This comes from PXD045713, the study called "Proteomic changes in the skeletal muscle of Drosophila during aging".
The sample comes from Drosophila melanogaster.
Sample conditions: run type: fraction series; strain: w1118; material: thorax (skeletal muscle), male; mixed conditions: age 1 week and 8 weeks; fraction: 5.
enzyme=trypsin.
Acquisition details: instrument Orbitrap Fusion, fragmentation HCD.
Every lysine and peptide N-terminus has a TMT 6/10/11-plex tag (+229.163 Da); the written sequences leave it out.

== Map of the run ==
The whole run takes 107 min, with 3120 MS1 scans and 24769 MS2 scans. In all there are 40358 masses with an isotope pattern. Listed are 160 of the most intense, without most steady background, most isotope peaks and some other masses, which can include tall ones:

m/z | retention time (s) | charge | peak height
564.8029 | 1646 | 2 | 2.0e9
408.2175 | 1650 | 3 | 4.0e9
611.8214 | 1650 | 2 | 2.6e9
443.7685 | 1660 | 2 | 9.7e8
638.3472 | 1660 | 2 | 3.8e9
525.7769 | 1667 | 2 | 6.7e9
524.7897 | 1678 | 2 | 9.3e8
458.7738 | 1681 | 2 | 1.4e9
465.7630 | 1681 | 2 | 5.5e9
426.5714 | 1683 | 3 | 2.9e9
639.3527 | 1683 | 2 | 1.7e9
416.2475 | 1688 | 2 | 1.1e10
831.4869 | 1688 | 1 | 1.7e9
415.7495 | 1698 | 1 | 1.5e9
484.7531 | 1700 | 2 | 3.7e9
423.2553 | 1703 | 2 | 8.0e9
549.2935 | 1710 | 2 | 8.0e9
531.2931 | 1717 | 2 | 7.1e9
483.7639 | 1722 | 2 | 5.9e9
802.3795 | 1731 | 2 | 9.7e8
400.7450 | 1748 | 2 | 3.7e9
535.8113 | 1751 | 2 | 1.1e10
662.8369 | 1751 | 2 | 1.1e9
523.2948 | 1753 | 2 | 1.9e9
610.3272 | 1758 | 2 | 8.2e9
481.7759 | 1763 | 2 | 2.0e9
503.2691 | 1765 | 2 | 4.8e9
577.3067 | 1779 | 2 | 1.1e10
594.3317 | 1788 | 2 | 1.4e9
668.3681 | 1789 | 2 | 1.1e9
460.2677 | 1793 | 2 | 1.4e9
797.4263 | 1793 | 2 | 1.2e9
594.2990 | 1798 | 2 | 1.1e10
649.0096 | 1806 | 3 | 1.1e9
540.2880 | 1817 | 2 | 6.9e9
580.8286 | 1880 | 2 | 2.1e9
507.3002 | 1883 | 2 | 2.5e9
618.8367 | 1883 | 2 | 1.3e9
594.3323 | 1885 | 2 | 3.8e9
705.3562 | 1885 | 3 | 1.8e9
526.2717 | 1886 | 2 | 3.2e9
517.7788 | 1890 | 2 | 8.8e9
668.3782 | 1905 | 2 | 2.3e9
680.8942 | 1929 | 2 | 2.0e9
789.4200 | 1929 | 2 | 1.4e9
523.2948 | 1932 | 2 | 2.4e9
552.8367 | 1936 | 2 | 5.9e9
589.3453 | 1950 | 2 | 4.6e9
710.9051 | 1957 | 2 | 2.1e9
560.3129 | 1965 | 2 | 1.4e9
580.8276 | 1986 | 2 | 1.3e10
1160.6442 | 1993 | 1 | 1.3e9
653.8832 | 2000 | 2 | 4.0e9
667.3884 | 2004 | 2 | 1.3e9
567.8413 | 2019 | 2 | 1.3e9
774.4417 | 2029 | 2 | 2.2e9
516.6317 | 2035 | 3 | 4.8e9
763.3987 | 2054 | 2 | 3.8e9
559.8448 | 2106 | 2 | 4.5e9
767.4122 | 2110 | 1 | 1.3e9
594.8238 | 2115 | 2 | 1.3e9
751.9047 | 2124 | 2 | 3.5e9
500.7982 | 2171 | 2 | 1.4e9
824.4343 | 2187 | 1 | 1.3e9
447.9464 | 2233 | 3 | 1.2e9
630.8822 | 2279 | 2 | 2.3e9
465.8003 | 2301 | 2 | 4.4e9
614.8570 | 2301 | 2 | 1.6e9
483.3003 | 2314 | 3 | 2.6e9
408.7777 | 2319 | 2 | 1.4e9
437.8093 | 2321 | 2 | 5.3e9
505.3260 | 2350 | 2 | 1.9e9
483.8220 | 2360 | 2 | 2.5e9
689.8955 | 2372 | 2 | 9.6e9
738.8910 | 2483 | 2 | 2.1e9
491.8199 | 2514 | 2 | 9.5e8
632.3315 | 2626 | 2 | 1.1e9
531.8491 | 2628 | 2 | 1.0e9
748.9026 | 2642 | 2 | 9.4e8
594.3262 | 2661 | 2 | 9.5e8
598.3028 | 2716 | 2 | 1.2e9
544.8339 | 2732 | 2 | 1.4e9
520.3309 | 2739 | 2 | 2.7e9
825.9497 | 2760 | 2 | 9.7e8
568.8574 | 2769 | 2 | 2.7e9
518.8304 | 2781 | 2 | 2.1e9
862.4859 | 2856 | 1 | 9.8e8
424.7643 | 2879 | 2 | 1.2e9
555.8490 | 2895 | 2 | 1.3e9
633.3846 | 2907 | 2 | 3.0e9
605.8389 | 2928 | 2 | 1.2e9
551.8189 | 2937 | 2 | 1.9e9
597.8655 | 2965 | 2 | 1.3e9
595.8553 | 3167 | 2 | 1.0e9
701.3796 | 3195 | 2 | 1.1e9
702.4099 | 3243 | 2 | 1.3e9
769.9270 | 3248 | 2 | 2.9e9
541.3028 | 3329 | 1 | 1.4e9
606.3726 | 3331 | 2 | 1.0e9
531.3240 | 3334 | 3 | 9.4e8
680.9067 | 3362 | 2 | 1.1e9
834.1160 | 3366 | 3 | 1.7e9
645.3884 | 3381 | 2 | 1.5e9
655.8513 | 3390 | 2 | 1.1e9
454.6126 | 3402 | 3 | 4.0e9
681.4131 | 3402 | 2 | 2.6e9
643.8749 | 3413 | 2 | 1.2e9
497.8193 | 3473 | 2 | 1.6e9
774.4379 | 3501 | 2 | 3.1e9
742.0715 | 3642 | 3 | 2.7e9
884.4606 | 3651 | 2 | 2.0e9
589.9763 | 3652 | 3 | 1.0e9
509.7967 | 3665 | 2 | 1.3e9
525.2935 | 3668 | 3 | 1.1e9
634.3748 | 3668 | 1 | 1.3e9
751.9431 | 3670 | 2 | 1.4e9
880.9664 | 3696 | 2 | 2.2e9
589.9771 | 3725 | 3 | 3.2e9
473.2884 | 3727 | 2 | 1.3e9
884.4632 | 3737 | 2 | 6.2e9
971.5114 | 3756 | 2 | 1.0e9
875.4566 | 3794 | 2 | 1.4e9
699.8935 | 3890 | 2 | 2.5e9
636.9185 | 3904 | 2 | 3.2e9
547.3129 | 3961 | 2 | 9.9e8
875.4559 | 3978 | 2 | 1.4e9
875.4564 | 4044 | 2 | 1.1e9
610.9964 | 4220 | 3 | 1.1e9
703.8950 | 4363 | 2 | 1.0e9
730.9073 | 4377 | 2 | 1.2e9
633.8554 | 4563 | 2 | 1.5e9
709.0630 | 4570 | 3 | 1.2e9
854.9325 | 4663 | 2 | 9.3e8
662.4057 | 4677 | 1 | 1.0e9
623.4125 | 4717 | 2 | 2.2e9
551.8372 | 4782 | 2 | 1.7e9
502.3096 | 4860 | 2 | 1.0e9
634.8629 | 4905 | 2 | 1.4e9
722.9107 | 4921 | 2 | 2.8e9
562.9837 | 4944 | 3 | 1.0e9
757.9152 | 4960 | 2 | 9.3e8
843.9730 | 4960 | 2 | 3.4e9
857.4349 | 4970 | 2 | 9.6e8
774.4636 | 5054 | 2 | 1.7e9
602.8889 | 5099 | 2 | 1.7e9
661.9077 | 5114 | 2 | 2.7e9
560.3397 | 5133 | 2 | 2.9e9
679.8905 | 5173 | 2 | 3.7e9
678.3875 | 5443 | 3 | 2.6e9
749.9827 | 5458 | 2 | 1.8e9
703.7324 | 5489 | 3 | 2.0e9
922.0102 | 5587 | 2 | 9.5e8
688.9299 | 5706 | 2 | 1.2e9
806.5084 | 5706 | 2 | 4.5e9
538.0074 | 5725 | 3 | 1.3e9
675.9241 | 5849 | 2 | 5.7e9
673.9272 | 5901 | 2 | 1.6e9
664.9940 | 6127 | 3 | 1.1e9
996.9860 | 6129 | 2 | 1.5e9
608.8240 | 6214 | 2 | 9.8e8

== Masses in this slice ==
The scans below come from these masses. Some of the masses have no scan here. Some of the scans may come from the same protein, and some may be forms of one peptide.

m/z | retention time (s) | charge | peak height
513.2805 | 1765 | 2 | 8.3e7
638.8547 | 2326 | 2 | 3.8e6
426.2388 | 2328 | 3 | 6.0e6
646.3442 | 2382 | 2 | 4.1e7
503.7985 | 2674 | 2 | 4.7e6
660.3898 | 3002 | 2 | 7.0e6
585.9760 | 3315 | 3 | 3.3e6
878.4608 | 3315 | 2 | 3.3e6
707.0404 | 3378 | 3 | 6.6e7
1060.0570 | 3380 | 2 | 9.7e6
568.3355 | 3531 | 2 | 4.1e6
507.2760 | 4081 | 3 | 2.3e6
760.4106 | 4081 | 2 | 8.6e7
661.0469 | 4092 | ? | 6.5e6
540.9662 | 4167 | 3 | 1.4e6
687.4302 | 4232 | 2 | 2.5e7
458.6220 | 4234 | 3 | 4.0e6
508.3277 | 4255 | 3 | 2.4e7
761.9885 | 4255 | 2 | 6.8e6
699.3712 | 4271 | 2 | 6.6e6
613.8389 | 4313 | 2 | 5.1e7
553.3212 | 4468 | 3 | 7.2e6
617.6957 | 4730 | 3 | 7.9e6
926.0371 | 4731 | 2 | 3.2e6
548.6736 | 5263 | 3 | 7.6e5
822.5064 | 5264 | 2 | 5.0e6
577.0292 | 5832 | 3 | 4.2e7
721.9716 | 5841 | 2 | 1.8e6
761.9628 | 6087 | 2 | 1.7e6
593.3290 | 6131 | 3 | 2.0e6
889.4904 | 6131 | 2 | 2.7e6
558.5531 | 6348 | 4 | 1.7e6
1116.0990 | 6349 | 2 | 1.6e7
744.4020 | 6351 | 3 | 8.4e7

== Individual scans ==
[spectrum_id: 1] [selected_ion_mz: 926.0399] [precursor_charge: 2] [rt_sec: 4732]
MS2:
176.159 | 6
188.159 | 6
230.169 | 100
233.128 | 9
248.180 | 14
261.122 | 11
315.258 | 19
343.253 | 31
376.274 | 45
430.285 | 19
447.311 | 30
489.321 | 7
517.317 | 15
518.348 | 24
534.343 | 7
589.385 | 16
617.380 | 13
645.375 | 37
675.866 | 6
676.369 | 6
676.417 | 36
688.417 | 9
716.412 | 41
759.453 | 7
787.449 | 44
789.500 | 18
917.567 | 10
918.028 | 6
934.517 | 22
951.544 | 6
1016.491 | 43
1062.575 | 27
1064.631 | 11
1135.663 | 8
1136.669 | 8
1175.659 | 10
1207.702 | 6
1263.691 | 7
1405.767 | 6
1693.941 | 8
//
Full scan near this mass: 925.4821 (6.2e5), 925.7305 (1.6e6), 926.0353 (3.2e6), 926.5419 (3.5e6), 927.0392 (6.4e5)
Identified fragments: 230.169 (whole tag), 315.258 (a1), 343.253 (b1), 376.274 (y1), 430.285 (b2), 447.311 (y2), 489.321 (a3), 517.317 (b3), 518.348 (y3), 589.385 (y4), 617.380 (a4), 645.375 (b4), 676.417 (y5), 688.417 (a5), 716.412 (b5), 759.453 (a6), 787.449 (b6), 789.500 (y6), 917.567 (y7), 934.517 (b7), 1062.575 (b8), 1064.631 (y8), 1135.663 (y9), 1136.669 (y9+i), 1175.659 (b9)
Assignment: LSSQAAFQISAAAK, 99%

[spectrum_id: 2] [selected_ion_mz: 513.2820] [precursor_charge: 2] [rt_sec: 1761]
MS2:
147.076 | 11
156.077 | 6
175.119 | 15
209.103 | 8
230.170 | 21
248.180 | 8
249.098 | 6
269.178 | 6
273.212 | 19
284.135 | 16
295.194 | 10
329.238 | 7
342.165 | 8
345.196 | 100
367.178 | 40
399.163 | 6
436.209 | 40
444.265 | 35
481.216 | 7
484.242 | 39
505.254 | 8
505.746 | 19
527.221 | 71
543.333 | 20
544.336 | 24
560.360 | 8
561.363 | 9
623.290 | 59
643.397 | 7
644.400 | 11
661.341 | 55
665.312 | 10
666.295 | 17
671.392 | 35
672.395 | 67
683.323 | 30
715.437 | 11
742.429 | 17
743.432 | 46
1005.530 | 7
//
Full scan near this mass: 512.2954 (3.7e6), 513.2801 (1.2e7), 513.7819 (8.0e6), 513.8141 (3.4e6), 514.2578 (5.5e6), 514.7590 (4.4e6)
Identified fragments: 147.076 (y1), 230.170 (whole tag), 284.135 (y2), 329.238 (b1), 444.265 (b2), 543.333 (b3), 643.397 (a4), 671.392 (b4), 742.429 (b5)
Assignment: VDVQAHQ, 98%

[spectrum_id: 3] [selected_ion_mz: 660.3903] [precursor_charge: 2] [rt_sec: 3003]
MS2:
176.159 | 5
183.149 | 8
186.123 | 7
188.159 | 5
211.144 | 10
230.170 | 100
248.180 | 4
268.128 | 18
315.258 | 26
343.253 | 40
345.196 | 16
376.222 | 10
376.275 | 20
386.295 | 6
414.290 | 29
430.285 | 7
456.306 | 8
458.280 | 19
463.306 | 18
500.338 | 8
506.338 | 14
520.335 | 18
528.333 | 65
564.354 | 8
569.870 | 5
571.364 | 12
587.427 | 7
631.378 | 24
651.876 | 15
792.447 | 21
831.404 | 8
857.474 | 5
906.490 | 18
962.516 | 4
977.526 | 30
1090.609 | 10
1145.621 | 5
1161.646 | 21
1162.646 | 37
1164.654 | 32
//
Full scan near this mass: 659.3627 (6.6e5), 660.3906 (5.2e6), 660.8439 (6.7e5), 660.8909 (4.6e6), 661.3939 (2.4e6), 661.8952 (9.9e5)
Identified fragments: 230.170 (whole tag), 315.258 (a1), 343.253 (b1), 376.275 (y1), 386.295 (a2), 414.290 (b2), 463.306 (y2), 500.338 (a3), 528.333 (b3), 564.354 (y3), 651.876 (precursor-NH3^2), 792.447 (y5), 857.474 (b6), 906.490 (y6), 977.526 (y7)
Assignment: LANMPTSK, 98%

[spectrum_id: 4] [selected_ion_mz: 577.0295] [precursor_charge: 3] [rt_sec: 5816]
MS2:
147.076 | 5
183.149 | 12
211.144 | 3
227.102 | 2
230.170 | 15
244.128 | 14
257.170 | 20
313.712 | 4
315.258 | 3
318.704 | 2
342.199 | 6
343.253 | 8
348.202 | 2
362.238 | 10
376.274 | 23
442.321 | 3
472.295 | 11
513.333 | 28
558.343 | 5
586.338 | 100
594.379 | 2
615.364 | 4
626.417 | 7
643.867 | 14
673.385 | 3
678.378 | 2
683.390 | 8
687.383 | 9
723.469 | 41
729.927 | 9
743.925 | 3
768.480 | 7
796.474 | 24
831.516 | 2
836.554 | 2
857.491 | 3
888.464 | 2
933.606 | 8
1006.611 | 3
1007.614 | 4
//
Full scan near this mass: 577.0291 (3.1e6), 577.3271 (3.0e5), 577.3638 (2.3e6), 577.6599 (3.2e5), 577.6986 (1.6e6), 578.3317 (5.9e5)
Identified fragments: 183.149 (int(PL-CO)), 211.144 (int(PL)), 230.170 (whole tag), 257.170 (y2^2), 313.712 (y3^2), 315.258 (a1), 343.253 (b1), 348.202 (int(PLH)), 362.238 (y4^2), 376.274 (y1), 472.295 (b2), 513.333 (y2), 558.343 (a3), 586.338 (b3), 626.417 (y3), 683.390 (b4), 723.469 (y4), 768.480 (a5), 796.474 (b5), 836.554 (y5), 933.606 (y6), 1006.611 (b7)
Assignment: LENPLPIPLHK, 99%

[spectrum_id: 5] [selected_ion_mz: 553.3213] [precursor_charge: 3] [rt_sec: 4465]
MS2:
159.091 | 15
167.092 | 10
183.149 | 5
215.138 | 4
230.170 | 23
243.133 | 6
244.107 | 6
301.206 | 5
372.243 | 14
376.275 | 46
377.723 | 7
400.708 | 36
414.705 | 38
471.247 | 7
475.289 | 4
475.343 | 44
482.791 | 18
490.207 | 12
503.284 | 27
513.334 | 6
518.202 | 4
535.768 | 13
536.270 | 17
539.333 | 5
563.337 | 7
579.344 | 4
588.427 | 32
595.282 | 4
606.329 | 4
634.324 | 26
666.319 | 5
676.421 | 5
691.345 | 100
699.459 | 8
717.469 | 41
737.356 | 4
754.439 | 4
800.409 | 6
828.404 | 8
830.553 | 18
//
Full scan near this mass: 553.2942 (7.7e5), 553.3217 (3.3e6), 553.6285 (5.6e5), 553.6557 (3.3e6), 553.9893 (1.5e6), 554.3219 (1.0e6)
Identified fragments: 215.138 (int(LE-CO)), 230.170 (whole tag), 243.133 (int(LE)), 301.206 (b1), 372.243 (b2), 376.275 (y1), 414.705 (b6^2), 471.247 (b7^2), 475.289 (a3), 475.343 (y2), 503.284 (b3), 535.768 (b8^2), 588.427 (y3), 606.329 (a4), 634.324 (b4), 691.345 (b5), 699.459 (y4-H2O), 717.469 (y4), 800.409 (a6), 828.404 (b6), 830.553 (y5)
Assignment: AAMMGHLEIVK, 99%

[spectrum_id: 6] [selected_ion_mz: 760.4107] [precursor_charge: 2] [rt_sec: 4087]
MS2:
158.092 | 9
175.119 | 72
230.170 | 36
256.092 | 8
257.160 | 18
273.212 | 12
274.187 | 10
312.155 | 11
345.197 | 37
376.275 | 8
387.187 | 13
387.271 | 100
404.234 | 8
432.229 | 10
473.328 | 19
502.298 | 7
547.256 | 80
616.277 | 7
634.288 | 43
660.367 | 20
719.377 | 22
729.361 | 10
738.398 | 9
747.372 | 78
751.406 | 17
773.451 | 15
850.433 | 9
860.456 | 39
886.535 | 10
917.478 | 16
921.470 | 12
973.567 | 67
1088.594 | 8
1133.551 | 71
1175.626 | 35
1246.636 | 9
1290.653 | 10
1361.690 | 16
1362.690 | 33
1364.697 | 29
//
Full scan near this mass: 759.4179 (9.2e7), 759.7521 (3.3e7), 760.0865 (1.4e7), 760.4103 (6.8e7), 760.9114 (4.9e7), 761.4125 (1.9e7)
Identified fragments: 158.092 (y1-NH3), 175.119 (y1), 230.170 (whole tag), 257.160 (y2-NH3), 274.187 (y2), 345.197 (b1), 387.187 (int(LGTD)), 387.271 (y3), 404.234 (a2), 432.229 (b2), 502.298 (y4), 547.256 (b3), 616.277 (b4-H2O), 634.288 (b4), 660.367 (y6), 719.377 (a5), 729.361 (b5-H2O), 747.372 (b5), 751.406 (precursor-H2O^2), 773.451 (y7), 860.456 (b6), 886.535 (y8), 917.478 (b7), 973.567 (y9), 1088.594 (y10), 1133.551 (b9), 1175.626 (y11), 1246.636 (b10)
Assignment: DSDSLLGTDIVR, 99%

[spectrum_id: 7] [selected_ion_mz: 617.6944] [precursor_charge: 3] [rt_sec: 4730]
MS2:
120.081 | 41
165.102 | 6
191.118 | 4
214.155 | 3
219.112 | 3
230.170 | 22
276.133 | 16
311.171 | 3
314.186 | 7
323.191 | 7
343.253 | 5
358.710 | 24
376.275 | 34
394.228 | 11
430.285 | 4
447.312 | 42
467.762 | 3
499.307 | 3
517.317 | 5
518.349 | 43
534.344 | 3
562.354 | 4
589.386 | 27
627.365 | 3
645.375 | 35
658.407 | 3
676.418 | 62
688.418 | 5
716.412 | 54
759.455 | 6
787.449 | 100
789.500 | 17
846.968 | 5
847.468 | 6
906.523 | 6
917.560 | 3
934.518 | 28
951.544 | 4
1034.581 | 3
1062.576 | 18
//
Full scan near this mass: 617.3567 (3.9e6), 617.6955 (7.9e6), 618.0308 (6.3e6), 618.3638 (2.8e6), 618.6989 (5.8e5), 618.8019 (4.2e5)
The same neutral mass as scan 1, in a different charge state and at about the same time. Shared peaks include that scan's b8, y1, y2, y3, y4, y5, y6 and y7.
Identified fragments: 120.081 (immonium F), 191.118 (int(AF-CO)), 219.112 (int(AF)), 230.170 (whole tag), 276.133 (int(FQ)), 343.253 (b1), 376.275 (y1), 430.285 (b2), 447.312 (y2), 499.307 (b3-H2O), 517.317 (b3), 518.349 (y3), 589.386 (y4), 627.365 (b4-H2O), 645.375 (b4), 658.407 (y5-H2O), 676.418 (y5), 688.418 (a5), 716.412 (b5), 759.455 (a6), 787.449 (b6), 789.500 (y6), 906.523 (a7), 917.560 (y7), 934.518 (b7), 1034.581 (a8), 1062.576 (b8)
Assignment: LSSQAAFQISAAAK, 99%

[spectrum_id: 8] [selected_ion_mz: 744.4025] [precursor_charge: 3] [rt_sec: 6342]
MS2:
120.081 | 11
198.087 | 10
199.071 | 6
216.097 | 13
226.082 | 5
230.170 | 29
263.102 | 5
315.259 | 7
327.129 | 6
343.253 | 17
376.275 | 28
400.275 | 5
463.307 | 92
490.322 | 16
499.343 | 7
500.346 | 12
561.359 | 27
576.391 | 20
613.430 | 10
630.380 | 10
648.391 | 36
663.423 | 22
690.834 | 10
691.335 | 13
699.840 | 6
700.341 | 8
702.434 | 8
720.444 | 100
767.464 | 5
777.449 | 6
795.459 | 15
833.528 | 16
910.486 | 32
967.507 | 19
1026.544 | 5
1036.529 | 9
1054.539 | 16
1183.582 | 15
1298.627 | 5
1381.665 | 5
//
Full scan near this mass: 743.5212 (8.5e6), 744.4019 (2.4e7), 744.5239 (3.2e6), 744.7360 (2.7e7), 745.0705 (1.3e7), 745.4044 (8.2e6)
Identified fragments: 120.081 (immonium F), 198.087 (int(NT-H2O)), 216.097 (int(NT)), 230.170 (whole tag), 263.102 (int(FD)), 315.259 (a1), 343.253 (b1), 376.275 (y1), 463.307 (y2), 490.322 (b2), 561.359 (b3), 576.391 (y3), 630.380 (b4-H2O), 648.391 (b4), 663.423 (y4), 702.434 (y5-H2O), 720.444 (y5), 767.464 (a5), 777.449 (b5-H2O), 795.459 (b5), 833.528 (y6), 910.486 (b6), 967.507 (b7), 1026.544 (a8), 1036.529 (b8-H2O), 1054.539 (b8), 1183.582 (b9)
Assignment: IFASFDGSENTIGSISK, 99%

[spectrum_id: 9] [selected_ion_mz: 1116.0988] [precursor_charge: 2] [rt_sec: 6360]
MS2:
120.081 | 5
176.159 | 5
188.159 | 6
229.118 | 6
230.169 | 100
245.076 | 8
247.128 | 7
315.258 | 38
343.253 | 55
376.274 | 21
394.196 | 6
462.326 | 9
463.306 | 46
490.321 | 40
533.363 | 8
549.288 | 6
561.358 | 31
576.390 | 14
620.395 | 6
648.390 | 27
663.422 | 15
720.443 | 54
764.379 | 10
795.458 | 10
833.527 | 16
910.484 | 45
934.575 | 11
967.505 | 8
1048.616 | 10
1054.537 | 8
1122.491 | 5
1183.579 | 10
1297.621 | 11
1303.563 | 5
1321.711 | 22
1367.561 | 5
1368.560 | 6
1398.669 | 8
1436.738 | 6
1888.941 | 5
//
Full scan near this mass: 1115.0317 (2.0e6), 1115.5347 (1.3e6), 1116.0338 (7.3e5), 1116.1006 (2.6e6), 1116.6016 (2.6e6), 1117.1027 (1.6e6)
The same neutral mass as scan 8, in a different charge state and at about the same time. The peaks in common include that scan's b8, b9, y1, y2, y3, y4, y5 and y6.
Identified fragments: 120.081 (immonium F), 230.169 (whole tag), 315.258 (a1), 343.253 (b1), 376.274 (y1), 462.326 (a2), 463.306 (y2), 490.321 (b2), 533.363 (a3), 561.358 (b3), 576.390 (y3), 620.395 (a4), 648.390 (b4), 663.422 (y4), 720.443 (y5), 795.458 (b5), 833.527 (y6), 910.484 (b6), 934.575 (y7), 967.505 (b7), 1048.616 (y8), 1054.537 (b8), 1183.579 (b9), 1297.621 (b10), 1321.711 (y11), 1398.669 (b11), 1436.738 (y12), 1888.941 (y16)
Assignment: IFASFDGSENTIGSISK, 99%

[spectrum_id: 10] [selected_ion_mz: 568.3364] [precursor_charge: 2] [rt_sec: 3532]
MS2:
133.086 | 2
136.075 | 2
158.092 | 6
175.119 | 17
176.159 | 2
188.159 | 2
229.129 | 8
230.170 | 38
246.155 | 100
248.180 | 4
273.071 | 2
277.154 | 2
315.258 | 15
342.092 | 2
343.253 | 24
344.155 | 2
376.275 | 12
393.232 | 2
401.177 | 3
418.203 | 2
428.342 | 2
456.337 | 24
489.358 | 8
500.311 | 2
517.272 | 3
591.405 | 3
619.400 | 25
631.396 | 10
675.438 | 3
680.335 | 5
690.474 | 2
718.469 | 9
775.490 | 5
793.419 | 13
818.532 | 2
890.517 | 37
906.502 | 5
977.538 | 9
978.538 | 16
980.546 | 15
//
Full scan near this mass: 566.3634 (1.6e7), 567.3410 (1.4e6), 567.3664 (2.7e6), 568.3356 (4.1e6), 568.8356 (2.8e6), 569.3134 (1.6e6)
Identified fragments: 136.075 (immonium Y), 158.092 (y1-NH3), 175.119 (y1), 229.129 (y2-NH3), 230.170 (whole tag), 246.155 (y2), 277.154 (int(LY)), 315.258 (a1), 343.253 (b1), 344.155 (y3-NH3), 401.177 (y4-NH3), 418.203 (y4), 428.342 (a2), 456.337 (b2), 517.272 (y5), 591.405 (a3), 619.400 (b3), 680.335 (y6), 690.474 (a4), 718.469 (b4), 775.490 (b5), 793.419 (y7), 890.517 (b6)
Assignment: ILYVGDAR, 99%

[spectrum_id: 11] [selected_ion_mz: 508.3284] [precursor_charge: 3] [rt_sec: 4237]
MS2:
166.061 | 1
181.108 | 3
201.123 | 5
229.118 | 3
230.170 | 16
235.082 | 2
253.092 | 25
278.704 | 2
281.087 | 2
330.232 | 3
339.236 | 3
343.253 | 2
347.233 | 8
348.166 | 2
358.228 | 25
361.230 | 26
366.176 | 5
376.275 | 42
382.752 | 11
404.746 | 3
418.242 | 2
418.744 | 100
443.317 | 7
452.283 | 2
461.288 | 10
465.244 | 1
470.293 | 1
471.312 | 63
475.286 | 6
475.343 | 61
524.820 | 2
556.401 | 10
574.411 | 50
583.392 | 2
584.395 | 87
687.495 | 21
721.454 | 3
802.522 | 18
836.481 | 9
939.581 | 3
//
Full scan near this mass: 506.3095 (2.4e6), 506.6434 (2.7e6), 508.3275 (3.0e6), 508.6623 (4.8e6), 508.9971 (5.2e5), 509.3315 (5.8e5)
Identified fragments: 201.123 (int(DI-CO)), 229.118 (int(DI)), 230.170 (whole tag), 253.092 (int(HD)), 330.232 (a1), 358.228 (b1), 361.230 (b4^2), 366.176 (int(IHD)), 376.275 (y1), 418.744 (b5^2), 443.317 (a2), 461.288 (y6-H2O^2), 465.244 (int(HDIV)), 470.293 (y6^2), 471.312 (b2), 475.286 (b6^2), 475.343 (y2), 524.820 (b7^2), 556.401 (a3), 574.411 (y3), 584.395 (b3), 687.495 (y4), 721.454 (b4), 802.522 (y5), 836.481 (b5), 939.581 (y6)
Assignment: QLIHDIVVK, 99%

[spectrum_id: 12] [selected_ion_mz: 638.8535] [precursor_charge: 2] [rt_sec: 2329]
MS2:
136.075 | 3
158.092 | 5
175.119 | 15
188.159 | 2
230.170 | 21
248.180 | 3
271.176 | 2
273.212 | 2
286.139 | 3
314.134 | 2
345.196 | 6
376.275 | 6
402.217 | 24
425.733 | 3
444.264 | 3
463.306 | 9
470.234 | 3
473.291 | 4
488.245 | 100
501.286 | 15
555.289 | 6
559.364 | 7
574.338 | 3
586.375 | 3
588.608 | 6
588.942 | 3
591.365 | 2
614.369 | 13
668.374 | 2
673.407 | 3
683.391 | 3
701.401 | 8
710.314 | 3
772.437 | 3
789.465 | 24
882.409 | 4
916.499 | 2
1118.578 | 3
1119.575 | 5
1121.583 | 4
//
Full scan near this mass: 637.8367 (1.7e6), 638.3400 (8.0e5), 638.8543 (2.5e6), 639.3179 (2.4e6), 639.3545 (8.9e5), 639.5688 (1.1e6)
Identified fragments: 136.075 (immonium Y), 158.092 (y1-NH3), 175.119 (y1), 230.170 (whole tag), 271.176 (y2-NH3), 555.289 (b3), 668.374 (b4), 916.499 (y8)
Assignment: MGHIYGTLR, 90%

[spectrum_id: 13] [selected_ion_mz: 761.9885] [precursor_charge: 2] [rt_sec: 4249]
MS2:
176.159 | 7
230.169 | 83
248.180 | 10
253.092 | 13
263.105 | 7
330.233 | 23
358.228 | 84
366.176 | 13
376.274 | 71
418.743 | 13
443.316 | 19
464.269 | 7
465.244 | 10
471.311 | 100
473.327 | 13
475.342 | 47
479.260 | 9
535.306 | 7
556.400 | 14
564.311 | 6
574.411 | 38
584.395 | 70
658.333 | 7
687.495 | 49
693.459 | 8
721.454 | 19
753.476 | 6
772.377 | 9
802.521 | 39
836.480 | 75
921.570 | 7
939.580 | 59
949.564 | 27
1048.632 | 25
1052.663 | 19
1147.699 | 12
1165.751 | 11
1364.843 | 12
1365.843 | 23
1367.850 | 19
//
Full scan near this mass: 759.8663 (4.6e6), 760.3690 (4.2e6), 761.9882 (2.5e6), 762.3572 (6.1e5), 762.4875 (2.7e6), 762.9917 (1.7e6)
The same neutral mass as scan 11, in a different charge state and at about the same time. The peaks in common include scan 11's b5, b5^2, y1, y2, y3, y4, y5 and y6.
Identified fragments: 230.169 (whole tag), 253.092 (int(HD)), 330.233 (a1), 358.228 (b1), 366.176 (int(IHD)), 376.274 (y1), 418.743 (b5^2), 443.316 (a2), 465.244 (int(HDIV)), 471.311 (b2), 475.342 (y2), 479.260 (int(LIHD)), 556.400 (a3), 574.411 (y3), 584.395 (b3), 687.495 (y4), 693.459 (a4), 721.454 (b4), 753.476 (precursor-NH3^2), 802.521 (y5), 836.480 (b5), 921.570 (y6-H2O), 939.580 (y6), 949.564 (b6), 1048.632 (b7), 1052.663 (y7), 1147.699 (b8), 1165.751 (y8)
Assignment: QLIHDIVVK, 99%

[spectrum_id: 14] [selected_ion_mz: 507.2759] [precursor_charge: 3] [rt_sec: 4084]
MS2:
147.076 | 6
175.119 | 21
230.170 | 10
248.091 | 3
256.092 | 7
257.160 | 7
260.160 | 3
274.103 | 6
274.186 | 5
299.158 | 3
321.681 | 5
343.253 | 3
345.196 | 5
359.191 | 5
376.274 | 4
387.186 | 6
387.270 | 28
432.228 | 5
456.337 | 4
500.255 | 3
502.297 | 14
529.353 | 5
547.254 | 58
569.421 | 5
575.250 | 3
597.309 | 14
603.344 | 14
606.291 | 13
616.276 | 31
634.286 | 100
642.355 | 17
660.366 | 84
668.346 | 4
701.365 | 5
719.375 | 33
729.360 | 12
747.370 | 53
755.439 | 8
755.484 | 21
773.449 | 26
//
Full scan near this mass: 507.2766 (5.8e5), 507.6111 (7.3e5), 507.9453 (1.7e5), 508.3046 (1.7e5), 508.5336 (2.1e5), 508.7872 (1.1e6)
The same neutral mass as scan 6, in a different charge state and at about the same time. Shared peaks include scan 6's b4, b5, y1, y2, y3, y4, y6 and y7.
Identified fragments: 175.119 (y1), 230.170 (whole tag), 256.092 (int(GTD-H2O)), 257.160 (y2-NH3), 274.103 (int(GTD)), 274.186 (y2), 321.681 (y6-H2O^2), 345.196 (b1), 387.186 (int(LGTD)), 387.270 (y3), 432.228 (b2), 502.297 (y4), 547.254 (b3), 603.344 (y5), 606.291 (a4), 616.276 (b4-H2O), 634.286 (b4), 642.355 (y6-H2O), 660.366 (y6), 719.375 (a5), 729.360 (b5-H2O), 747.370 (b5), 755.439 (y7-H2O), 773.449 (y7)
Assignment: DSDSLLGTDIVR, 99%

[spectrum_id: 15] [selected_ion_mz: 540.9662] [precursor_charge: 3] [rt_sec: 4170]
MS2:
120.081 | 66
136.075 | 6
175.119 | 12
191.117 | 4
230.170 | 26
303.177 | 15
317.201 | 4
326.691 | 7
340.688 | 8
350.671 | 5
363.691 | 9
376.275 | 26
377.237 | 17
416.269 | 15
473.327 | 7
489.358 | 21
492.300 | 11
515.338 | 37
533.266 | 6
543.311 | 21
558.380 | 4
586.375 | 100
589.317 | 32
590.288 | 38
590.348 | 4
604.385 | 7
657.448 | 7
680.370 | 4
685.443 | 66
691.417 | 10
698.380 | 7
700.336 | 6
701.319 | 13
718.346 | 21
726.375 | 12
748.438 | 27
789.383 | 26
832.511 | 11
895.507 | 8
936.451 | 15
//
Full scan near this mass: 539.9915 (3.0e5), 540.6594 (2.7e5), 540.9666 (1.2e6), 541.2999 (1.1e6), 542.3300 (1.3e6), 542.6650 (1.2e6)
Identified fragments: 120.081 (immonium F), 175.119 (y1), 230.170 (whole tag), 303.177 (y2), 317.201 (b1), 350.671 (y6-H2O^2), 416.269 (b2), 515.338 (b3), 533.266 (y4), 558.380 (a4), 586.375 (b4), 590.288 (y5), 657.448 (a5), 685.443 (b5), 700.336 (y6-H2O), 701.319 (y6-NH3), 718.346 (y6), 789.383 (y7), 832.511 (b6), 936.451 (y8)
Assignment: SVVAVFAQGTEQR, 99%

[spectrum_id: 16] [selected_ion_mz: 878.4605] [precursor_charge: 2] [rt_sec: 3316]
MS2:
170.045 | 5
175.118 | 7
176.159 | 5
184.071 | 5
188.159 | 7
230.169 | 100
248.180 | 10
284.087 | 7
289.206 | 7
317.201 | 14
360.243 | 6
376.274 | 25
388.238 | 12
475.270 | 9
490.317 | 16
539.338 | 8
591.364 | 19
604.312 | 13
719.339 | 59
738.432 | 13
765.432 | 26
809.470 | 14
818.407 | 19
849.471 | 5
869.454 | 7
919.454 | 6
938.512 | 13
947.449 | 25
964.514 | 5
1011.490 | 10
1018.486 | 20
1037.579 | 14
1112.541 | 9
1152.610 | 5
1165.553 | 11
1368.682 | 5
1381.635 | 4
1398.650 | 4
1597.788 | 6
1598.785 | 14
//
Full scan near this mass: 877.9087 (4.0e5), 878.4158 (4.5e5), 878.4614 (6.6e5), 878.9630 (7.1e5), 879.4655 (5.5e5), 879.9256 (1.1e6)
Identified fragments: 230.169 (whole tag), 289.206 (a1), 317.201 (b1), 360.243 (a2), 376.274 (y1), 388.238 (b2), 475.270 (b3), 490.317 (y2), 591.364 (y3), 604.312 (b4), 719.339 (b5), 738.432 (y4), 809.470 (y5), 818.407 (b6), 869.454 (precursor-H2O^2), 919.454 (a7), 938.512 (y6), 947.449 (b7), 1018.486 (b8), 1037.579 (y7), 1152.610 (y8), 1165.553 (b9), 1368.682 (y10)
Assignment: SASEDVEAFTNK, 99%

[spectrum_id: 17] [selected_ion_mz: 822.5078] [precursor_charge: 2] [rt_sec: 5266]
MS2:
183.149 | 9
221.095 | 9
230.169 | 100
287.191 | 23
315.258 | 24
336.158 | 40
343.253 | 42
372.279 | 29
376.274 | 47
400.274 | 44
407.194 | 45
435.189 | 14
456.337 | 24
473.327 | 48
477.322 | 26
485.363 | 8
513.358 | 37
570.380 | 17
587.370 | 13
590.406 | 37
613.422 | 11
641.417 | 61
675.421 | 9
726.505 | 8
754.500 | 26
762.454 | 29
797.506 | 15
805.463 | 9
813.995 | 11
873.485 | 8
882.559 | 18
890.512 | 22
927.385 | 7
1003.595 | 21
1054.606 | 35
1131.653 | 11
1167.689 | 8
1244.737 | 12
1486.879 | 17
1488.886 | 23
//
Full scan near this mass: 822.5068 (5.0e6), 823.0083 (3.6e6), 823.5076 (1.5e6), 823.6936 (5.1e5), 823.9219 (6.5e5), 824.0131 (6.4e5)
Identified fragments: 230.169 (whole tag), 287.191 (b1), 372.279 (a2), 376.274 (y1), 400.274 (b2), 477.322 (y2), 485.363 (a3), 513.358 (b3), 590.406 (y3), 613.422 (a4), 641.417 (b4), 726.505 (a5), 754.500 (b5), 762.454 (y5), 813.995 (precursor-NH3^2), 873.485 (y6-NH3), 882.559 (b6), 890.512 (y6), 1003.595 (y7), 1054.606 (b8), 1131.653 (y8), 1167.689 (b9), 1244.737 (y9)
Assignment: GILQLQGDITK, 99%

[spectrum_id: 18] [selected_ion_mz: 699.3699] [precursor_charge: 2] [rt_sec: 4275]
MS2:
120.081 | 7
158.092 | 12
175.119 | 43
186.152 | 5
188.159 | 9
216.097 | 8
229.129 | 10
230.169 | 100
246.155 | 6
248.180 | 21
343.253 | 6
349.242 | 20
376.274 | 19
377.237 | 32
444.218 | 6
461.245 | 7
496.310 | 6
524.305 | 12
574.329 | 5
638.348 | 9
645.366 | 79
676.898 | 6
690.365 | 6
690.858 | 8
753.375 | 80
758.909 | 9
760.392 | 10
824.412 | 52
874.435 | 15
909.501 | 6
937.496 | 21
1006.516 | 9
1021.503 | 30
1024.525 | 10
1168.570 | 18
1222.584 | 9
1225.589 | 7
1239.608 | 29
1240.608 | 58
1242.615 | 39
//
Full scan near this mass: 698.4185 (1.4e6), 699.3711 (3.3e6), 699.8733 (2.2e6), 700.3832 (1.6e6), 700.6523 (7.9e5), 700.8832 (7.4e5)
Identified fragments: 120.081 (immonium F), 158.092 (y1-NH3), 175.119 (y1), 216.097 (int(SQ)), 229.129 (y2-NH3), 230.169 (whole tag), 246.155 (y2), 349.242 (a1), 377.237 (b1), 444.218 (y4-NH3), 461.245 (y4), 496.310 (a2), 524.305 (b2), 574.329 (y5), 638.348 (b3), 645.366 (y6), 690.365 (precursor-H2O^2), 690.858 (precursor-NH3^2), 753.375 (b4), 760.392 (y7), 824.412 (b5), 874.435 (y8), 909.501 (a6), 937.496 (b6), 1006.516 (b7-H2O), 1021.503 (y9), 1024.525 (b7)
Assignment: FFNDALSQAR, 99%

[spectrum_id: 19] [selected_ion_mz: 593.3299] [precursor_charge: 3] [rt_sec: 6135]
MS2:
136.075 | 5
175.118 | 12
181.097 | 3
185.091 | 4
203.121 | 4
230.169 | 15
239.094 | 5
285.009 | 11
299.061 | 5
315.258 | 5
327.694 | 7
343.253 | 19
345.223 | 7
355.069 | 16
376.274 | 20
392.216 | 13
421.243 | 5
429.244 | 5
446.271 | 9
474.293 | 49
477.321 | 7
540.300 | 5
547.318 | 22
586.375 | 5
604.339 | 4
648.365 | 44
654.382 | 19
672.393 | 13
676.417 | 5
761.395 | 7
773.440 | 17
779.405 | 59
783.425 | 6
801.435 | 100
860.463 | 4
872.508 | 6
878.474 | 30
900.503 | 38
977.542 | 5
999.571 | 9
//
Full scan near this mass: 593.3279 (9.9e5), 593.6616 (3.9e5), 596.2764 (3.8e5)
Identified fragments: 175.118 (y1), 230.169 (whole tag), 315.258 (a1), 343.253 (b1), 345.223 (y3), 429.244 (y4-NH3), 446.271 (y4), 474.293 (b2), 547.318 (y5), 648.365 (y6), 654.382 (b4-H2O), 672.393 (b4), 761.395 (y7-H2O), 773.440 (a5), 779.405 (y7), 783.425 (b5-H2O), 801.435 (b5), 860.463 (y8-H2O), 872.508 (a6), 878.474 (y8), 900.503 (b6), 977.542 (y9), 999.571 (b7)
Assignment: IMPTEVVMTTTGIR, 99%

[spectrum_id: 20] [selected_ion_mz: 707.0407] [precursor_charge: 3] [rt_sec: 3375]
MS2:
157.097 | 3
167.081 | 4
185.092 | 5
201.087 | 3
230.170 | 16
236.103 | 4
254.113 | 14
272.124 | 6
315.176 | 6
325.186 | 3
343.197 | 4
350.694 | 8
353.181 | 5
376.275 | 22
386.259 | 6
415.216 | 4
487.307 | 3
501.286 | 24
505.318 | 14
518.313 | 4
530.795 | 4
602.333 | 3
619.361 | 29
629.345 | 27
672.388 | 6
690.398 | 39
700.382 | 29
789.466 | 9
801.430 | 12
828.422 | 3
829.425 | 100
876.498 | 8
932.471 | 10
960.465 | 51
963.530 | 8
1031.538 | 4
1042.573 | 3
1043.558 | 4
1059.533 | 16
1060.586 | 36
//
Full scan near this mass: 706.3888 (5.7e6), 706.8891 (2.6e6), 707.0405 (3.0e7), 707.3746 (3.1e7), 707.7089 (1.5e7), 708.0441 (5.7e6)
Identified fragments: 157.097 (int(PS-CO)), 167.081 (int(PS-H2O)), 185.092 (int(PS)), 201.087 (int(AE)), 230.170 (whole tag), 254.113 (int(PSS-H2O)), 272.124 (int(PSS)), 376.275 (y1), 386.259 (b2), 487.307 (y2-H2O), 501.286 (b3), 505.318 (y2), 530.795 (y8^2), 602.333 (y3-NH3), 619.361 (y3), 629.345 (b4), 672.388 (y4-H2O), 690.398 (y4), 700.382 (b5), 789.466 (y5), 801.430 (a6), 829.425 (b6), 876.498 (y6), 932.471 (a7), 960.465 (b7), 963.530 (y7), 1031.538 (a8), 1042.573 (y8-H2O), 1043.558 (y8-NH3), 1059.533 (b8), 1060.586 (y8)
Assignment: GVDQAEMVPSSVANEK, 99%

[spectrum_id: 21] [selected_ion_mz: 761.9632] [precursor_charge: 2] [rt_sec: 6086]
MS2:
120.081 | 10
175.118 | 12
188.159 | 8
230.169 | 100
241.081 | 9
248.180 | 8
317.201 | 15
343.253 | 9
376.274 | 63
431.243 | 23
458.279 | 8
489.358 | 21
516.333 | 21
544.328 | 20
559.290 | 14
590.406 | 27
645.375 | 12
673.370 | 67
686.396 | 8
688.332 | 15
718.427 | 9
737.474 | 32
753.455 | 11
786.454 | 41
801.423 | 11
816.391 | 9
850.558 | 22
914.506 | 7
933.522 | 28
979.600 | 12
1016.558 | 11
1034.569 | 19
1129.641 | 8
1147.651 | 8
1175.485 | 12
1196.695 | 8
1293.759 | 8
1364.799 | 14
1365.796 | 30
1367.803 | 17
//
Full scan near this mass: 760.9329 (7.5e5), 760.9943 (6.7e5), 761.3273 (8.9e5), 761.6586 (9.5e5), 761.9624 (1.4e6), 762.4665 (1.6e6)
Identified fragments: 120.081 (immonium F), 230.169 (whole tag), 317.201 (b1), 376.274 (y1), 431.243 (b2), 489.358 (y2), 516.333 (a3), 544.328 (b3), 590.406 (y3), 645.375 (a4), 673.370 (b4), 737.474 (y4), 753.455 (precursor-NH3^2), 786.454 (b5), 850.558 (y5), 933.522 (b6), 979.600 (y6), 1016.558 (b7-H2O), 1034.569 (b7), 1129.641 (b8-H2O), 1147.651 (b8)
Assignment: SNLELFTIK, 99%

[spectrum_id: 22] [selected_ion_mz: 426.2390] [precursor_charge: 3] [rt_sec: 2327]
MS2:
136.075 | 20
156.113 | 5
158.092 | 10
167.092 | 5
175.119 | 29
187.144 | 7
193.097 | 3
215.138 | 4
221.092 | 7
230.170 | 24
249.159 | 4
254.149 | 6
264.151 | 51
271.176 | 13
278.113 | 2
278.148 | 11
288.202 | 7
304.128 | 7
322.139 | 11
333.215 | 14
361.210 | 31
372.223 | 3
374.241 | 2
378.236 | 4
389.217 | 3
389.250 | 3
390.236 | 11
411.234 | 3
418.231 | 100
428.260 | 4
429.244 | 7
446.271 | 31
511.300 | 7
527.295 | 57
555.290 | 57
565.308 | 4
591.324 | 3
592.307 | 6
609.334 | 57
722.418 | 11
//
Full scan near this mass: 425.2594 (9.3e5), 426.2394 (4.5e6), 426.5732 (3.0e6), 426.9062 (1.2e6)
Identified fragments: 136.075 (immonium Y), 158.092 (y1-NH3), 175.119 (y1), 187.144 (int(TL-CO)), 193.097 (int(YG-CO)), 215.138 (int(TL)), 221.092 (int(YG)), 230.170 (whole tag), 271.176 (y2-NH3), 278.148 (b3^2), 288.202 (y2), 304.128 (int(YGT-H2O)), 322.139 (int(YGT)), 333.215 (a1), 361.210 (b1), 372.223 (y3-NH3), 389.250 (y3), 390.236 (a2), 418.231 (b2), 428.260 (y4-H2O), 429.244 (y4-NH3), 446.271 (y4), 527.295 (a3), 555.290 (b3), 591.324 (y5-H2O), 592.307 (y5-NH3), 609.334 (y5), 722.418 (y6)
Assignment: MGHIYGTLR, 99%

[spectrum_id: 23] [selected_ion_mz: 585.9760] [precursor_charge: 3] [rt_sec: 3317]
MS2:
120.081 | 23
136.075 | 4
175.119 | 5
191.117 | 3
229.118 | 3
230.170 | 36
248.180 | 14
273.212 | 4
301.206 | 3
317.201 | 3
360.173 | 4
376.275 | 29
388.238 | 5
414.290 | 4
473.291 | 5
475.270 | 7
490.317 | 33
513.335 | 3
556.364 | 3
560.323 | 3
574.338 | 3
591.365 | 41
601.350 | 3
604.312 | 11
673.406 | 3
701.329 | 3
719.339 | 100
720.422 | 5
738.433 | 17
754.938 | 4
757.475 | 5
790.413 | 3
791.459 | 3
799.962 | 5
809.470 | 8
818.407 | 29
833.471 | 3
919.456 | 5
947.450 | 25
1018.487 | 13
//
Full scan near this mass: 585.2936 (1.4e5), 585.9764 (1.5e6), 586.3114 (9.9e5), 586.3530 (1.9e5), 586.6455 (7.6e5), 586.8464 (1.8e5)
Same neutral mass as scan 16, in a different charge state and at about the same time. The peaks in common include that scan's b6, b7, b8, y1, y2, y3, y4 and y5.
Identified fragments: 120.081 (immonium F), 229.118 (int(VE)), 230.170 (whole tag), 317.201 (b1), 376.275 (y1), 388.238 (b2), 473.291 (y2-NH3), 475.270 (b3), 490.317 (y2), 574.338 (y3-NH3), 591.365 (y3), 604.312 (b4), 701.329 (b5-H2O), 719.339 (b5), 720.422 (y4-H2O), 738.433 (y4), 790.413 (a6), 791.459 (y5-H2O), 809.470 (y5), 818.407 (b6), 919.456 (a7), 947.450 (b7), 1018.487 (b8)
Assignment: SASEDVEAFTNK, 99%

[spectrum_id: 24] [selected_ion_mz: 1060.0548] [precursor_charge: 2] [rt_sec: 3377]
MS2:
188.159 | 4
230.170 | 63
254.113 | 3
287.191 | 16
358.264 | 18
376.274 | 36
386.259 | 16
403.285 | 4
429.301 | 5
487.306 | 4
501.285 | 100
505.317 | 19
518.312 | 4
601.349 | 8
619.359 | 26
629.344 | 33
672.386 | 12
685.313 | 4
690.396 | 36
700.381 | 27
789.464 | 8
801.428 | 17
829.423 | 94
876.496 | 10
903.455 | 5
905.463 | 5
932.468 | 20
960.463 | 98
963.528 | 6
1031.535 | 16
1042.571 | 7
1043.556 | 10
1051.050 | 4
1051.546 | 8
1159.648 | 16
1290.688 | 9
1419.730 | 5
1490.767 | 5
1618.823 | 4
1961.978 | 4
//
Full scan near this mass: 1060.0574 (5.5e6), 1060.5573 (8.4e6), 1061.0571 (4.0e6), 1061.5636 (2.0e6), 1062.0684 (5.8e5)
The same neutral mass as scan 20, at another charge and at about the same time. Recurring here: scan 20's b7, y1, y2, y3, y4, y5, y6 and y7.
Identified fragments: 230.170 (whole tag), 287.191 (b1), 358.264 (a2), 376.274 (y1), 386.259 (b2), 487.306 (y2-H2O), 501.285 (b3), 505.317 (y2), 601.349 (y3-H2O), 619.359 (y3), 629.344 (b4), 672.386 (y4-H2O), 690.396 (y4), 700.381 (b5), 789.464 (y5), 801.428 (a6), 829.423 (b6), 876.496 (y6), 932.468 (a7), 960.463 (b7), 963.528 (y7), 1042.571 (y8-H2O), 1043.556 (y8-NH3), 1051.050 (precursor-H2O^2), 1051.546 (precursor-NH3^2), 1159.648 (y9), 1290.688 (y10), 1419.730 (y11), 1490.767 (y12), 1618.823 (y13)
Assignment: GVDQAEMVPSSVANEK, 99%

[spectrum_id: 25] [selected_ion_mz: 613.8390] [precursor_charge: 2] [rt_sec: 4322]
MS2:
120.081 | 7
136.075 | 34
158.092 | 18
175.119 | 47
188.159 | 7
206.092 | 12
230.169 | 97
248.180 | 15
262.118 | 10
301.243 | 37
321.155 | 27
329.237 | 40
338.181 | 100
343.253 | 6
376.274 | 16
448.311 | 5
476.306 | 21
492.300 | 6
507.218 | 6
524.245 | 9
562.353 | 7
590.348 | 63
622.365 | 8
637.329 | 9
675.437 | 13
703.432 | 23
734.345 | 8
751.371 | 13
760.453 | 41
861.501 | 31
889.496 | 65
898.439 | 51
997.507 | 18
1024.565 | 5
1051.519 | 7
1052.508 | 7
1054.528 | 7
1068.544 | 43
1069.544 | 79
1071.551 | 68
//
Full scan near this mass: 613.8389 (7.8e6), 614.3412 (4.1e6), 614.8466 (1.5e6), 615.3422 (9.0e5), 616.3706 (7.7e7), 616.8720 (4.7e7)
Identified fragments: 120.081 (immonium F), 136.075 (immonium Y), 158.092 (y1-NH3), 175.119 (y1), 230.169 (whole tag), 262.118 (int(FN)), 301.243 (a1), 321.155 (y2-NH3), 329.237 (b1), 338.181 (y2), 448.311 (a2), 476.306 (b2), 507.218 (y4-NH3), 524.245 (y4), 562.353 (a3), 590.348 (b3), 637.329 (y5), 675.437 (a4), 703.432 (b4), 734.345 (y6-NH3), 751.371 (y6), 760.453 (b5), 861.501 (a6), 889.496 (b6), 898.439 (y7)
Assignment: VFNLGEYR, 99%

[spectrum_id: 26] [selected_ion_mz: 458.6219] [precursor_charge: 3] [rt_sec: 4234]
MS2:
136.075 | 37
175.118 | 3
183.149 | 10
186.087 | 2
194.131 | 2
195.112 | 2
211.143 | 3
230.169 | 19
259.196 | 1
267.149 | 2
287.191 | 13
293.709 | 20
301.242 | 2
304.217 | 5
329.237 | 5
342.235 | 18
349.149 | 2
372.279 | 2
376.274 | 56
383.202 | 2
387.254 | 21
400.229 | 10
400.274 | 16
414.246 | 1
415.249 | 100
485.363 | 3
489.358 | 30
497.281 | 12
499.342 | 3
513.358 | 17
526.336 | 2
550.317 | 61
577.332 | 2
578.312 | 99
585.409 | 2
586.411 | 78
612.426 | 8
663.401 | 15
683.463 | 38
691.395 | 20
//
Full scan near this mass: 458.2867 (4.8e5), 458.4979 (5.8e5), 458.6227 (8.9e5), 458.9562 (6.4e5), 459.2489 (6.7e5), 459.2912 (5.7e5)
Identified fragments: 136.075 (immonium Y), 183.149 (int(LP-CO)), 195.112 (int(PP)), 211.143 (int(LP)), 230.169 (whole tag), 259.196 (a1), 287.191 (b1), 293.709 (y3^2), 342.235 (y4^2), 376.274 (y1), 387.254 (a2), 415.249 (b2), 489.358 (y2), 550.317 (a3), 578.312 (b3), 586.411 (y3), 663.401 (a4), 683.463 (y4), 691.395 (b4)
Assignment: GQYLPPIK, 99%

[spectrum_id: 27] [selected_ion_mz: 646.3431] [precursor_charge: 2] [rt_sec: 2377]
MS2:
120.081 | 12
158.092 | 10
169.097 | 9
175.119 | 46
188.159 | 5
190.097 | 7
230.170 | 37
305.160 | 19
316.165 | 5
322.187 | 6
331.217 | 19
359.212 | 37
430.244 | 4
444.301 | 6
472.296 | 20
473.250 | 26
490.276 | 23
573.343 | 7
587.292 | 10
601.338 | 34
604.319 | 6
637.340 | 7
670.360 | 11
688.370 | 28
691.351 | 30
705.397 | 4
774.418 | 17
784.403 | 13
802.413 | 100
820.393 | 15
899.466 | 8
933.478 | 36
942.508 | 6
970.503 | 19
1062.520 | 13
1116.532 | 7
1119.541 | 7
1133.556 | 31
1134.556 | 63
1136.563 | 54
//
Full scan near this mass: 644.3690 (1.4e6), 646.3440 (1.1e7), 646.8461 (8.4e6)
Identified fragments: 120.081 (immonium F), 158.092 (y1-NH3), 169.097 (int(PA)), 175.119 (y1), 230.170 (whole tag), 305.160 (y2-NH3), 316.165 (int(PAF)), 322.187 (y2), 331.217 (a1), 359.212 (b1), 444.301 (a2), 472.296 (b2), 473.250 (y4-NH3), 490.276 (y4), 573.343 (a3), 587.292 (y5-NH3), 601.338 (b3), 604.319 (y5), 637.340 (precursor-H2O^2), 670.360 (b4-H2O), 688.370 (b4), 691.351 (y6), 774.418 (a5), 784.403 (b5-H2O), 802.413 (b5), 820.393 (y7), 899.466 (b6), 933.478 (y8), 942.508 (a7), 970.503 (b7)
Assignment: ELESNPAFR, 99%

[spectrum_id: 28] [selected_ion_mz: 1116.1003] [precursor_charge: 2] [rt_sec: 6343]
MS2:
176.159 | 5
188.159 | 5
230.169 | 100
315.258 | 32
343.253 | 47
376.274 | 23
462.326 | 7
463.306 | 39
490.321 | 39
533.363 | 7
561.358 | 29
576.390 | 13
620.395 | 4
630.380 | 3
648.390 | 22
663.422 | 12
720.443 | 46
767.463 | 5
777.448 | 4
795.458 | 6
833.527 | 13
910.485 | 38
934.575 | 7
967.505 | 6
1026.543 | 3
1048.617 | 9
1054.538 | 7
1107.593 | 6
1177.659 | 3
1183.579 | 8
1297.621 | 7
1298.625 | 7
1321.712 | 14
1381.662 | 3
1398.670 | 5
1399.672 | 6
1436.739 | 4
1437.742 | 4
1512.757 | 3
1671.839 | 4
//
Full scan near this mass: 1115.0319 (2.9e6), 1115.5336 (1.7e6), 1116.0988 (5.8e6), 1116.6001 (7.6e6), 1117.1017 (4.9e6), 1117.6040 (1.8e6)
The same neutral mass as scan 8, at another charge and at about the same time. The peaks in common include scan 8's b8, b9, y1, y2, y3, y4, y5 and y6.
Identified fragments: 230.169 (whole tag), 315.258 (a1), 343.253 (b1), 376.274 (y1), 462.326 (a2), 463.306 (y2), 490.321 (b2), 533.363 (a3), 561.358 (b3), 576.390 (y3), 620.395 (a4), 630.380 (b4-H2O), 648.390 (b4), 663.422 (y4), 720.443 (y5), 767.463 (a5), 777.448 (b5-H2O), 795.458 (b5), 833.527 (y6), 910.485 (b6), 934.575 (y7), 967.505 (b7), 1026.543 (a8), 1048.617 (y8), 1054.538 (b8), 1107.593 (precursor-NH3^2), 1177.659 (y9), 1183.579 (b9), 1297.621 (b10), 1298.625 (b10+i), 1321.712 (y11), 1398.670 (b11), 1399.672 (b11+i), 1436.739 (y12), 1437.742 (y12+i)
Assignment: IFASFDGSENTIGSISK, 99%

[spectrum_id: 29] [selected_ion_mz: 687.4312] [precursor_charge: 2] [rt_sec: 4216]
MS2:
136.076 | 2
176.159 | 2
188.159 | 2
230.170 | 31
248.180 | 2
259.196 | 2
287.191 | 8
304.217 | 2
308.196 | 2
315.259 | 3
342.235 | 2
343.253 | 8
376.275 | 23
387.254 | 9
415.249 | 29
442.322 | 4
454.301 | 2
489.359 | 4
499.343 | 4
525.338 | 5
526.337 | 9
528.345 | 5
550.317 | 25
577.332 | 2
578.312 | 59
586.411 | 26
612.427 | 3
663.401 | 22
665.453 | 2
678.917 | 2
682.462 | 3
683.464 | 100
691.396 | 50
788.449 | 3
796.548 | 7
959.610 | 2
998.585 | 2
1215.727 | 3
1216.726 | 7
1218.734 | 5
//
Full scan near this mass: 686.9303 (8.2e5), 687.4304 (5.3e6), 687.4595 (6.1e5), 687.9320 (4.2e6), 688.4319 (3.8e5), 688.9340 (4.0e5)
The same neutral mass as scan 26, at another charge and at about the same time. Shared peaks include scan 26's b2, b3, b4, y1, y2, y3, y4 and y4^2.
Identified fragments: 136.076 (immonium Y), 230.170 (whole tag), 259.196 (a1), 287.191 (b1), 308.196 (int(LPP)), 342.235 (y4^2), 376.275 (y1), 387.254 (a2), 415.249 (b2), 489.359 (y2), 550.317 (a3), 578.312 (b3), 586.411 (y3), 663.401 (a4), 665.453 (y4-H2O), 678.917 (precursor-NH3^2), 683.464 (y4), 691.396 (b4), 788.449 (b5), 796.548 (y5), 959.610 (y6), 998.585 (b7)
Assignment: GQYLPPIK, 99%

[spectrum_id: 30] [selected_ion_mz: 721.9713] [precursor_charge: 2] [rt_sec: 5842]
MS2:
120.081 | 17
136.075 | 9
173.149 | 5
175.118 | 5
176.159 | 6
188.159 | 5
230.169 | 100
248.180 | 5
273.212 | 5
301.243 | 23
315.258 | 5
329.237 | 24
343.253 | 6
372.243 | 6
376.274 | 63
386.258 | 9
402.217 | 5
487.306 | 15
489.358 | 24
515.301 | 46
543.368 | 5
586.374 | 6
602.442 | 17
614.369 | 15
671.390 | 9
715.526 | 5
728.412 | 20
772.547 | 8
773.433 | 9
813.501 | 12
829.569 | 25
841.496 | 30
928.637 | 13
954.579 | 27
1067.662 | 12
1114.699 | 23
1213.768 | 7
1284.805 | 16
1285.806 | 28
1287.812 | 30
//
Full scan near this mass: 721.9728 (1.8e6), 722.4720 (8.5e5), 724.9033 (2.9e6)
Identified fragments: 230.169 (whole tag), 301.243 (a1), 329.237 (b1), 376.274 (y1), 386.258 (b2), 487.306 (a3), 489.358 (y2), 515.301 (b3), 586.374 (a4), 602.442 (y3), 614.369 (b4), 671.390 (b5), 715.526 (y4), 728.412 (b6), 772.547 (y5), 813.501 (a7), 829.569 (y6), 841.496 (b7), 928.637 (y7), 954.579 (b8), 1067.662 (b9), 1114.699 (y9)
Assignment: VGEVGGLLLK, 99%

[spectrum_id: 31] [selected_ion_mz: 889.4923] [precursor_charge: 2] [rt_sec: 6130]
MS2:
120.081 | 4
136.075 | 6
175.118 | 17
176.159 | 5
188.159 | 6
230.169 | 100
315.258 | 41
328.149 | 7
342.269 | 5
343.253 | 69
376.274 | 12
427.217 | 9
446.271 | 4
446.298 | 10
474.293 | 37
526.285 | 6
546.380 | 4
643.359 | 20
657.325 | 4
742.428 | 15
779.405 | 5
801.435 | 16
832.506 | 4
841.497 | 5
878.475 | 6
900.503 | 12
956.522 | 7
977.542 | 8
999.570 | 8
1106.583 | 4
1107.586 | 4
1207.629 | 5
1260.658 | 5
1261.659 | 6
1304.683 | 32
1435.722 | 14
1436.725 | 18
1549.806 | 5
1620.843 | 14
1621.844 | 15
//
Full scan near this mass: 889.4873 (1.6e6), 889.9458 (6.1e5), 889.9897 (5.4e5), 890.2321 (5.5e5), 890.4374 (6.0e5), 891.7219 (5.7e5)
The same neutral mass as scan 19, in a different charge state and at about the same time. The peaks in common include that scan's b5, b6, b7, y1, y4, y7, y8 and y9.
Identified fragments: 175.118 (y1), 230.169 (whole tag), 315.258 (a1), 328.149 (int(PTE)), 343.253 (b1), 427.217 (int(PTEV)), 446.271 (y4), 446.298 (a2), 474.293 (b2), 526.285 (int(PTEVV)), 657.325 (int(PTEVVM)), 779.405 (y7), 801.435 (b5), 878.475 (y8), 900.503 (b6), 977.542 (y9), 999.570 (b7), 1106.583 (y10), 1107.586 (y10+i), 1207.629 (y11), 1304.683 (y12), 1435.722 (y13), 1436.725 (y13+i)
Assignment: IMPTEVVMTTTGIR, 99%

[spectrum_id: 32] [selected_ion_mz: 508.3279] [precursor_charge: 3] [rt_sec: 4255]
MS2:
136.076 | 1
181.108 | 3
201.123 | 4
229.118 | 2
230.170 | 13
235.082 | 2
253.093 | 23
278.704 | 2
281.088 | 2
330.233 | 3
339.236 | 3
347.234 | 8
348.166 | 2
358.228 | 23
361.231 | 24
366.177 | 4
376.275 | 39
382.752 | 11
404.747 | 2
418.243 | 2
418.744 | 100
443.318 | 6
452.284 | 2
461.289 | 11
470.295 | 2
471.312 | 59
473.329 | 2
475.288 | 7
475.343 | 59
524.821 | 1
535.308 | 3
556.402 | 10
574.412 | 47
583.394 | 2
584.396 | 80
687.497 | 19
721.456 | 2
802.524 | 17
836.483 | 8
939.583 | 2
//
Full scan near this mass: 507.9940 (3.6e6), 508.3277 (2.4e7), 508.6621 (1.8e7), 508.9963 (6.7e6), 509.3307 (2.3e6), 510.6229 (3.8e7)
The same neutral mass as scan 13, in a different charge state and at about the same time. Recurring here: scan 13's b5, b5^2, y1, y2, y3, y4, y5 and y6.
Identified fragments: 201.123 (int(DI-CO)), 229.118 (int(DI)), 230.170 (whole tag), 253.093 (int(HD)), 330.233 (a1), 358.228 (b1), 361.231 (b4^2), 366.177 (int(IHD)), 376.275 (y1), 418.744 (b5^2), 443.318 (a2), 461.289 (y6-H2O^2), 470.295 (y6^2), 471.312 (b2), 475.288 (b6^2), 475.343 (y2), 524.821 (b7^2), 556.402 (a3), 574.412 (y3), 584.396 (b3), 687.497 (y4), 721.456 (b4), 802.524 (y5), 836.483 (b5), 939.583 (y6)
Assignment: QLIHDIVVK, 99%

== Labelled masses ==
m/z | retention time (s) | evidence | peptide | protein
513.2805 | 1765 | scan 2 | VDVQAHQ | Pfrx
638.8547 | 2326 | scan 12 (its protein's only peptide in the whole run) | MGHIYGTLR | Dref (rests on one peptide)
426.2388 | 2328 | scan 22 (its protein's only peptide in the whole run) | MGHIYGTLR | Dref (rests on one peptide)
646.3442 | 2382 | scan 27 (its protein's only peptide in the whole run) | ELESNPAFR | GstZ2 (rests on one peptide)
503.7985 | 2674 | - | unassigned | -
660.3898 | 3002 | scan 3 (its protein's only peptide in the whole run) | LANMPTSK | mTor (rests on one peptide)
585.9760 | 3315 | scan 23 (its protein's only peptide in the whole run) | SASEDVEAFTNK | Rrp6 (rests on one peptide)
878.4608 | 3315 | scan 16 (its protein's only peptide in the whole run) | SASEDVEAFTNK | Rrp6 (rests on one peptide)
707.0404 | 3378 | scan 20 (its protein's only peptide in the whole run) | GVDQAEMVPSSVANEK | Su(var)205 (rests on one peptide)
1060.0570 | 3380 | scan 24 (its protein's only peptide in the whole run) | GVDQAEMVPSSVANEK | Su(var)205 (rests on one peptide)
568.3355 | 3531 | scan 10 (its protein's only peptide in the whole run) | ILYVGDAR | bchs (rests on one peptide)
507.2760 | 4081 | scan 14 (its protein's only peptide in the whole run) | DSDSLLGTDIVR | LD30995p (Q9VI64) (rests on one peptide)
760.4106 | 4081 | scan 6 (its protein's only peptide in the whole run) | DSDSLLGTDIVR | LD30995p (Q9VI64) (rests on one peptide)
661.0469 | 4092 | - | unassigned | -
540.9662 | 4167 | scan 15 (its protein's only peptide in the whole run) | SVVAVFAQGTEQR | LD24928p (Q8MSW5) (rests on one peptide)
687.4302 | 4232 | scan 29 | GQYLPPIK | TepII
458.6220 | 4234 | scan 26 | GQYLPPIK | TepII
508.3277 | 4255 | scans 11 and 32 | QLIHDIVVK | Pfrx
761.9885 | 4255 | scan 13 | QLIHDIVVK | Pfrx
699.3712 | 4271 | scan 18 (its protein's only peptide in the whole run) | FFNDALSQAR | Cog2 (rests on one peptide)
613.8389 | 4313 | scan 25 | VFNLGEYR | Pfrx
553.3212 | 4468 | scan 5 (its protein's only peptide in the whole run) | AAMMGHLEIVK | LP22840p (Q7KTP7) (rests on one peptide)
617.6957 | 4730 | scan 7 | LSSQAAFQISAAAK | protein-glutamine gamma-glutamyltransferase (Q9VLU2)
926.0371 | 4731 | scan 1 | LSSQAAFQISAAAK | protein-glutamine gamma-glutamyltransferase (Q9VLU2)
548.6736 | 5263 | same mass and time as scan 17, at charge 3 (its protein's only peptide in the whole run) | GILQLQGDITK | Trm7-32 (rests on one peptide)
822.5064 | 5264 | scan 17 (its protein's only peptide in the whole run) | GILQLQGDITK | Trm7-32 (rests on one peptide)
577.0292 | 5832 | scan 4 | LENPLPIPLHK | protein-glutamine gamma-glutamyltransferase (Q9VLU2)
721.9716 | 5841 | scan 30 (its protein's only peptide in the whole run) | VGEVGGLLLK | htk (rests on one peptide)
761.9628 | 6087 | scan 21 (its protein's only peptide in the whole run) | SNLELFTIK | RRM domain-containing protein (Q9VT19) (rests on one peptide)
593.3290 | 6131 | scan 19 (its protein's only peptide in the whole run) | IMPTEVVMTTTGIR | Arp10 (rests on one peptide)
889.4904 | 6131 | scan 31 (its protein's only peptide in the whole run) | IMPTEVVMTTTGIR | Arp10 (rests on one peptide)
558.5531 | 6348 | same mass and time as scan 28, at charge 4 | IFASFDGSENTIGSISK | TepII
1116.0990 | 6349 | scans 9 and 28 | IFASFDGSENTIGSISK | TepII
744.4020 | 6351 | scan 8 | IFASFDGSENTIGSISK | TepII

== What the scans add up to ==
- Scans 1, 4 and 7: 2 peptides of protein-glutamine gamma-glutamyltransferase (Tg, Q9VLU2). These scans cover residues 620-633 and 675-685 of its 776 residues.
- Scans 2, 11, 13, 25 and 32: 3 peptides of 6-phosphofructo 2-kinase/fructose 2,6-bisphosphatase long form (Pfrx, Q9VWH7). These scans cover residues 287-294, 354-362 and 710-716 of its 716 residues.
- Scans 8, 9, 26, 28 and 29: 2 peptides of CD109 antigen (TepII, A0ZWP1). These scans cover residues 275-282 and 395-411 of its 1399 residues.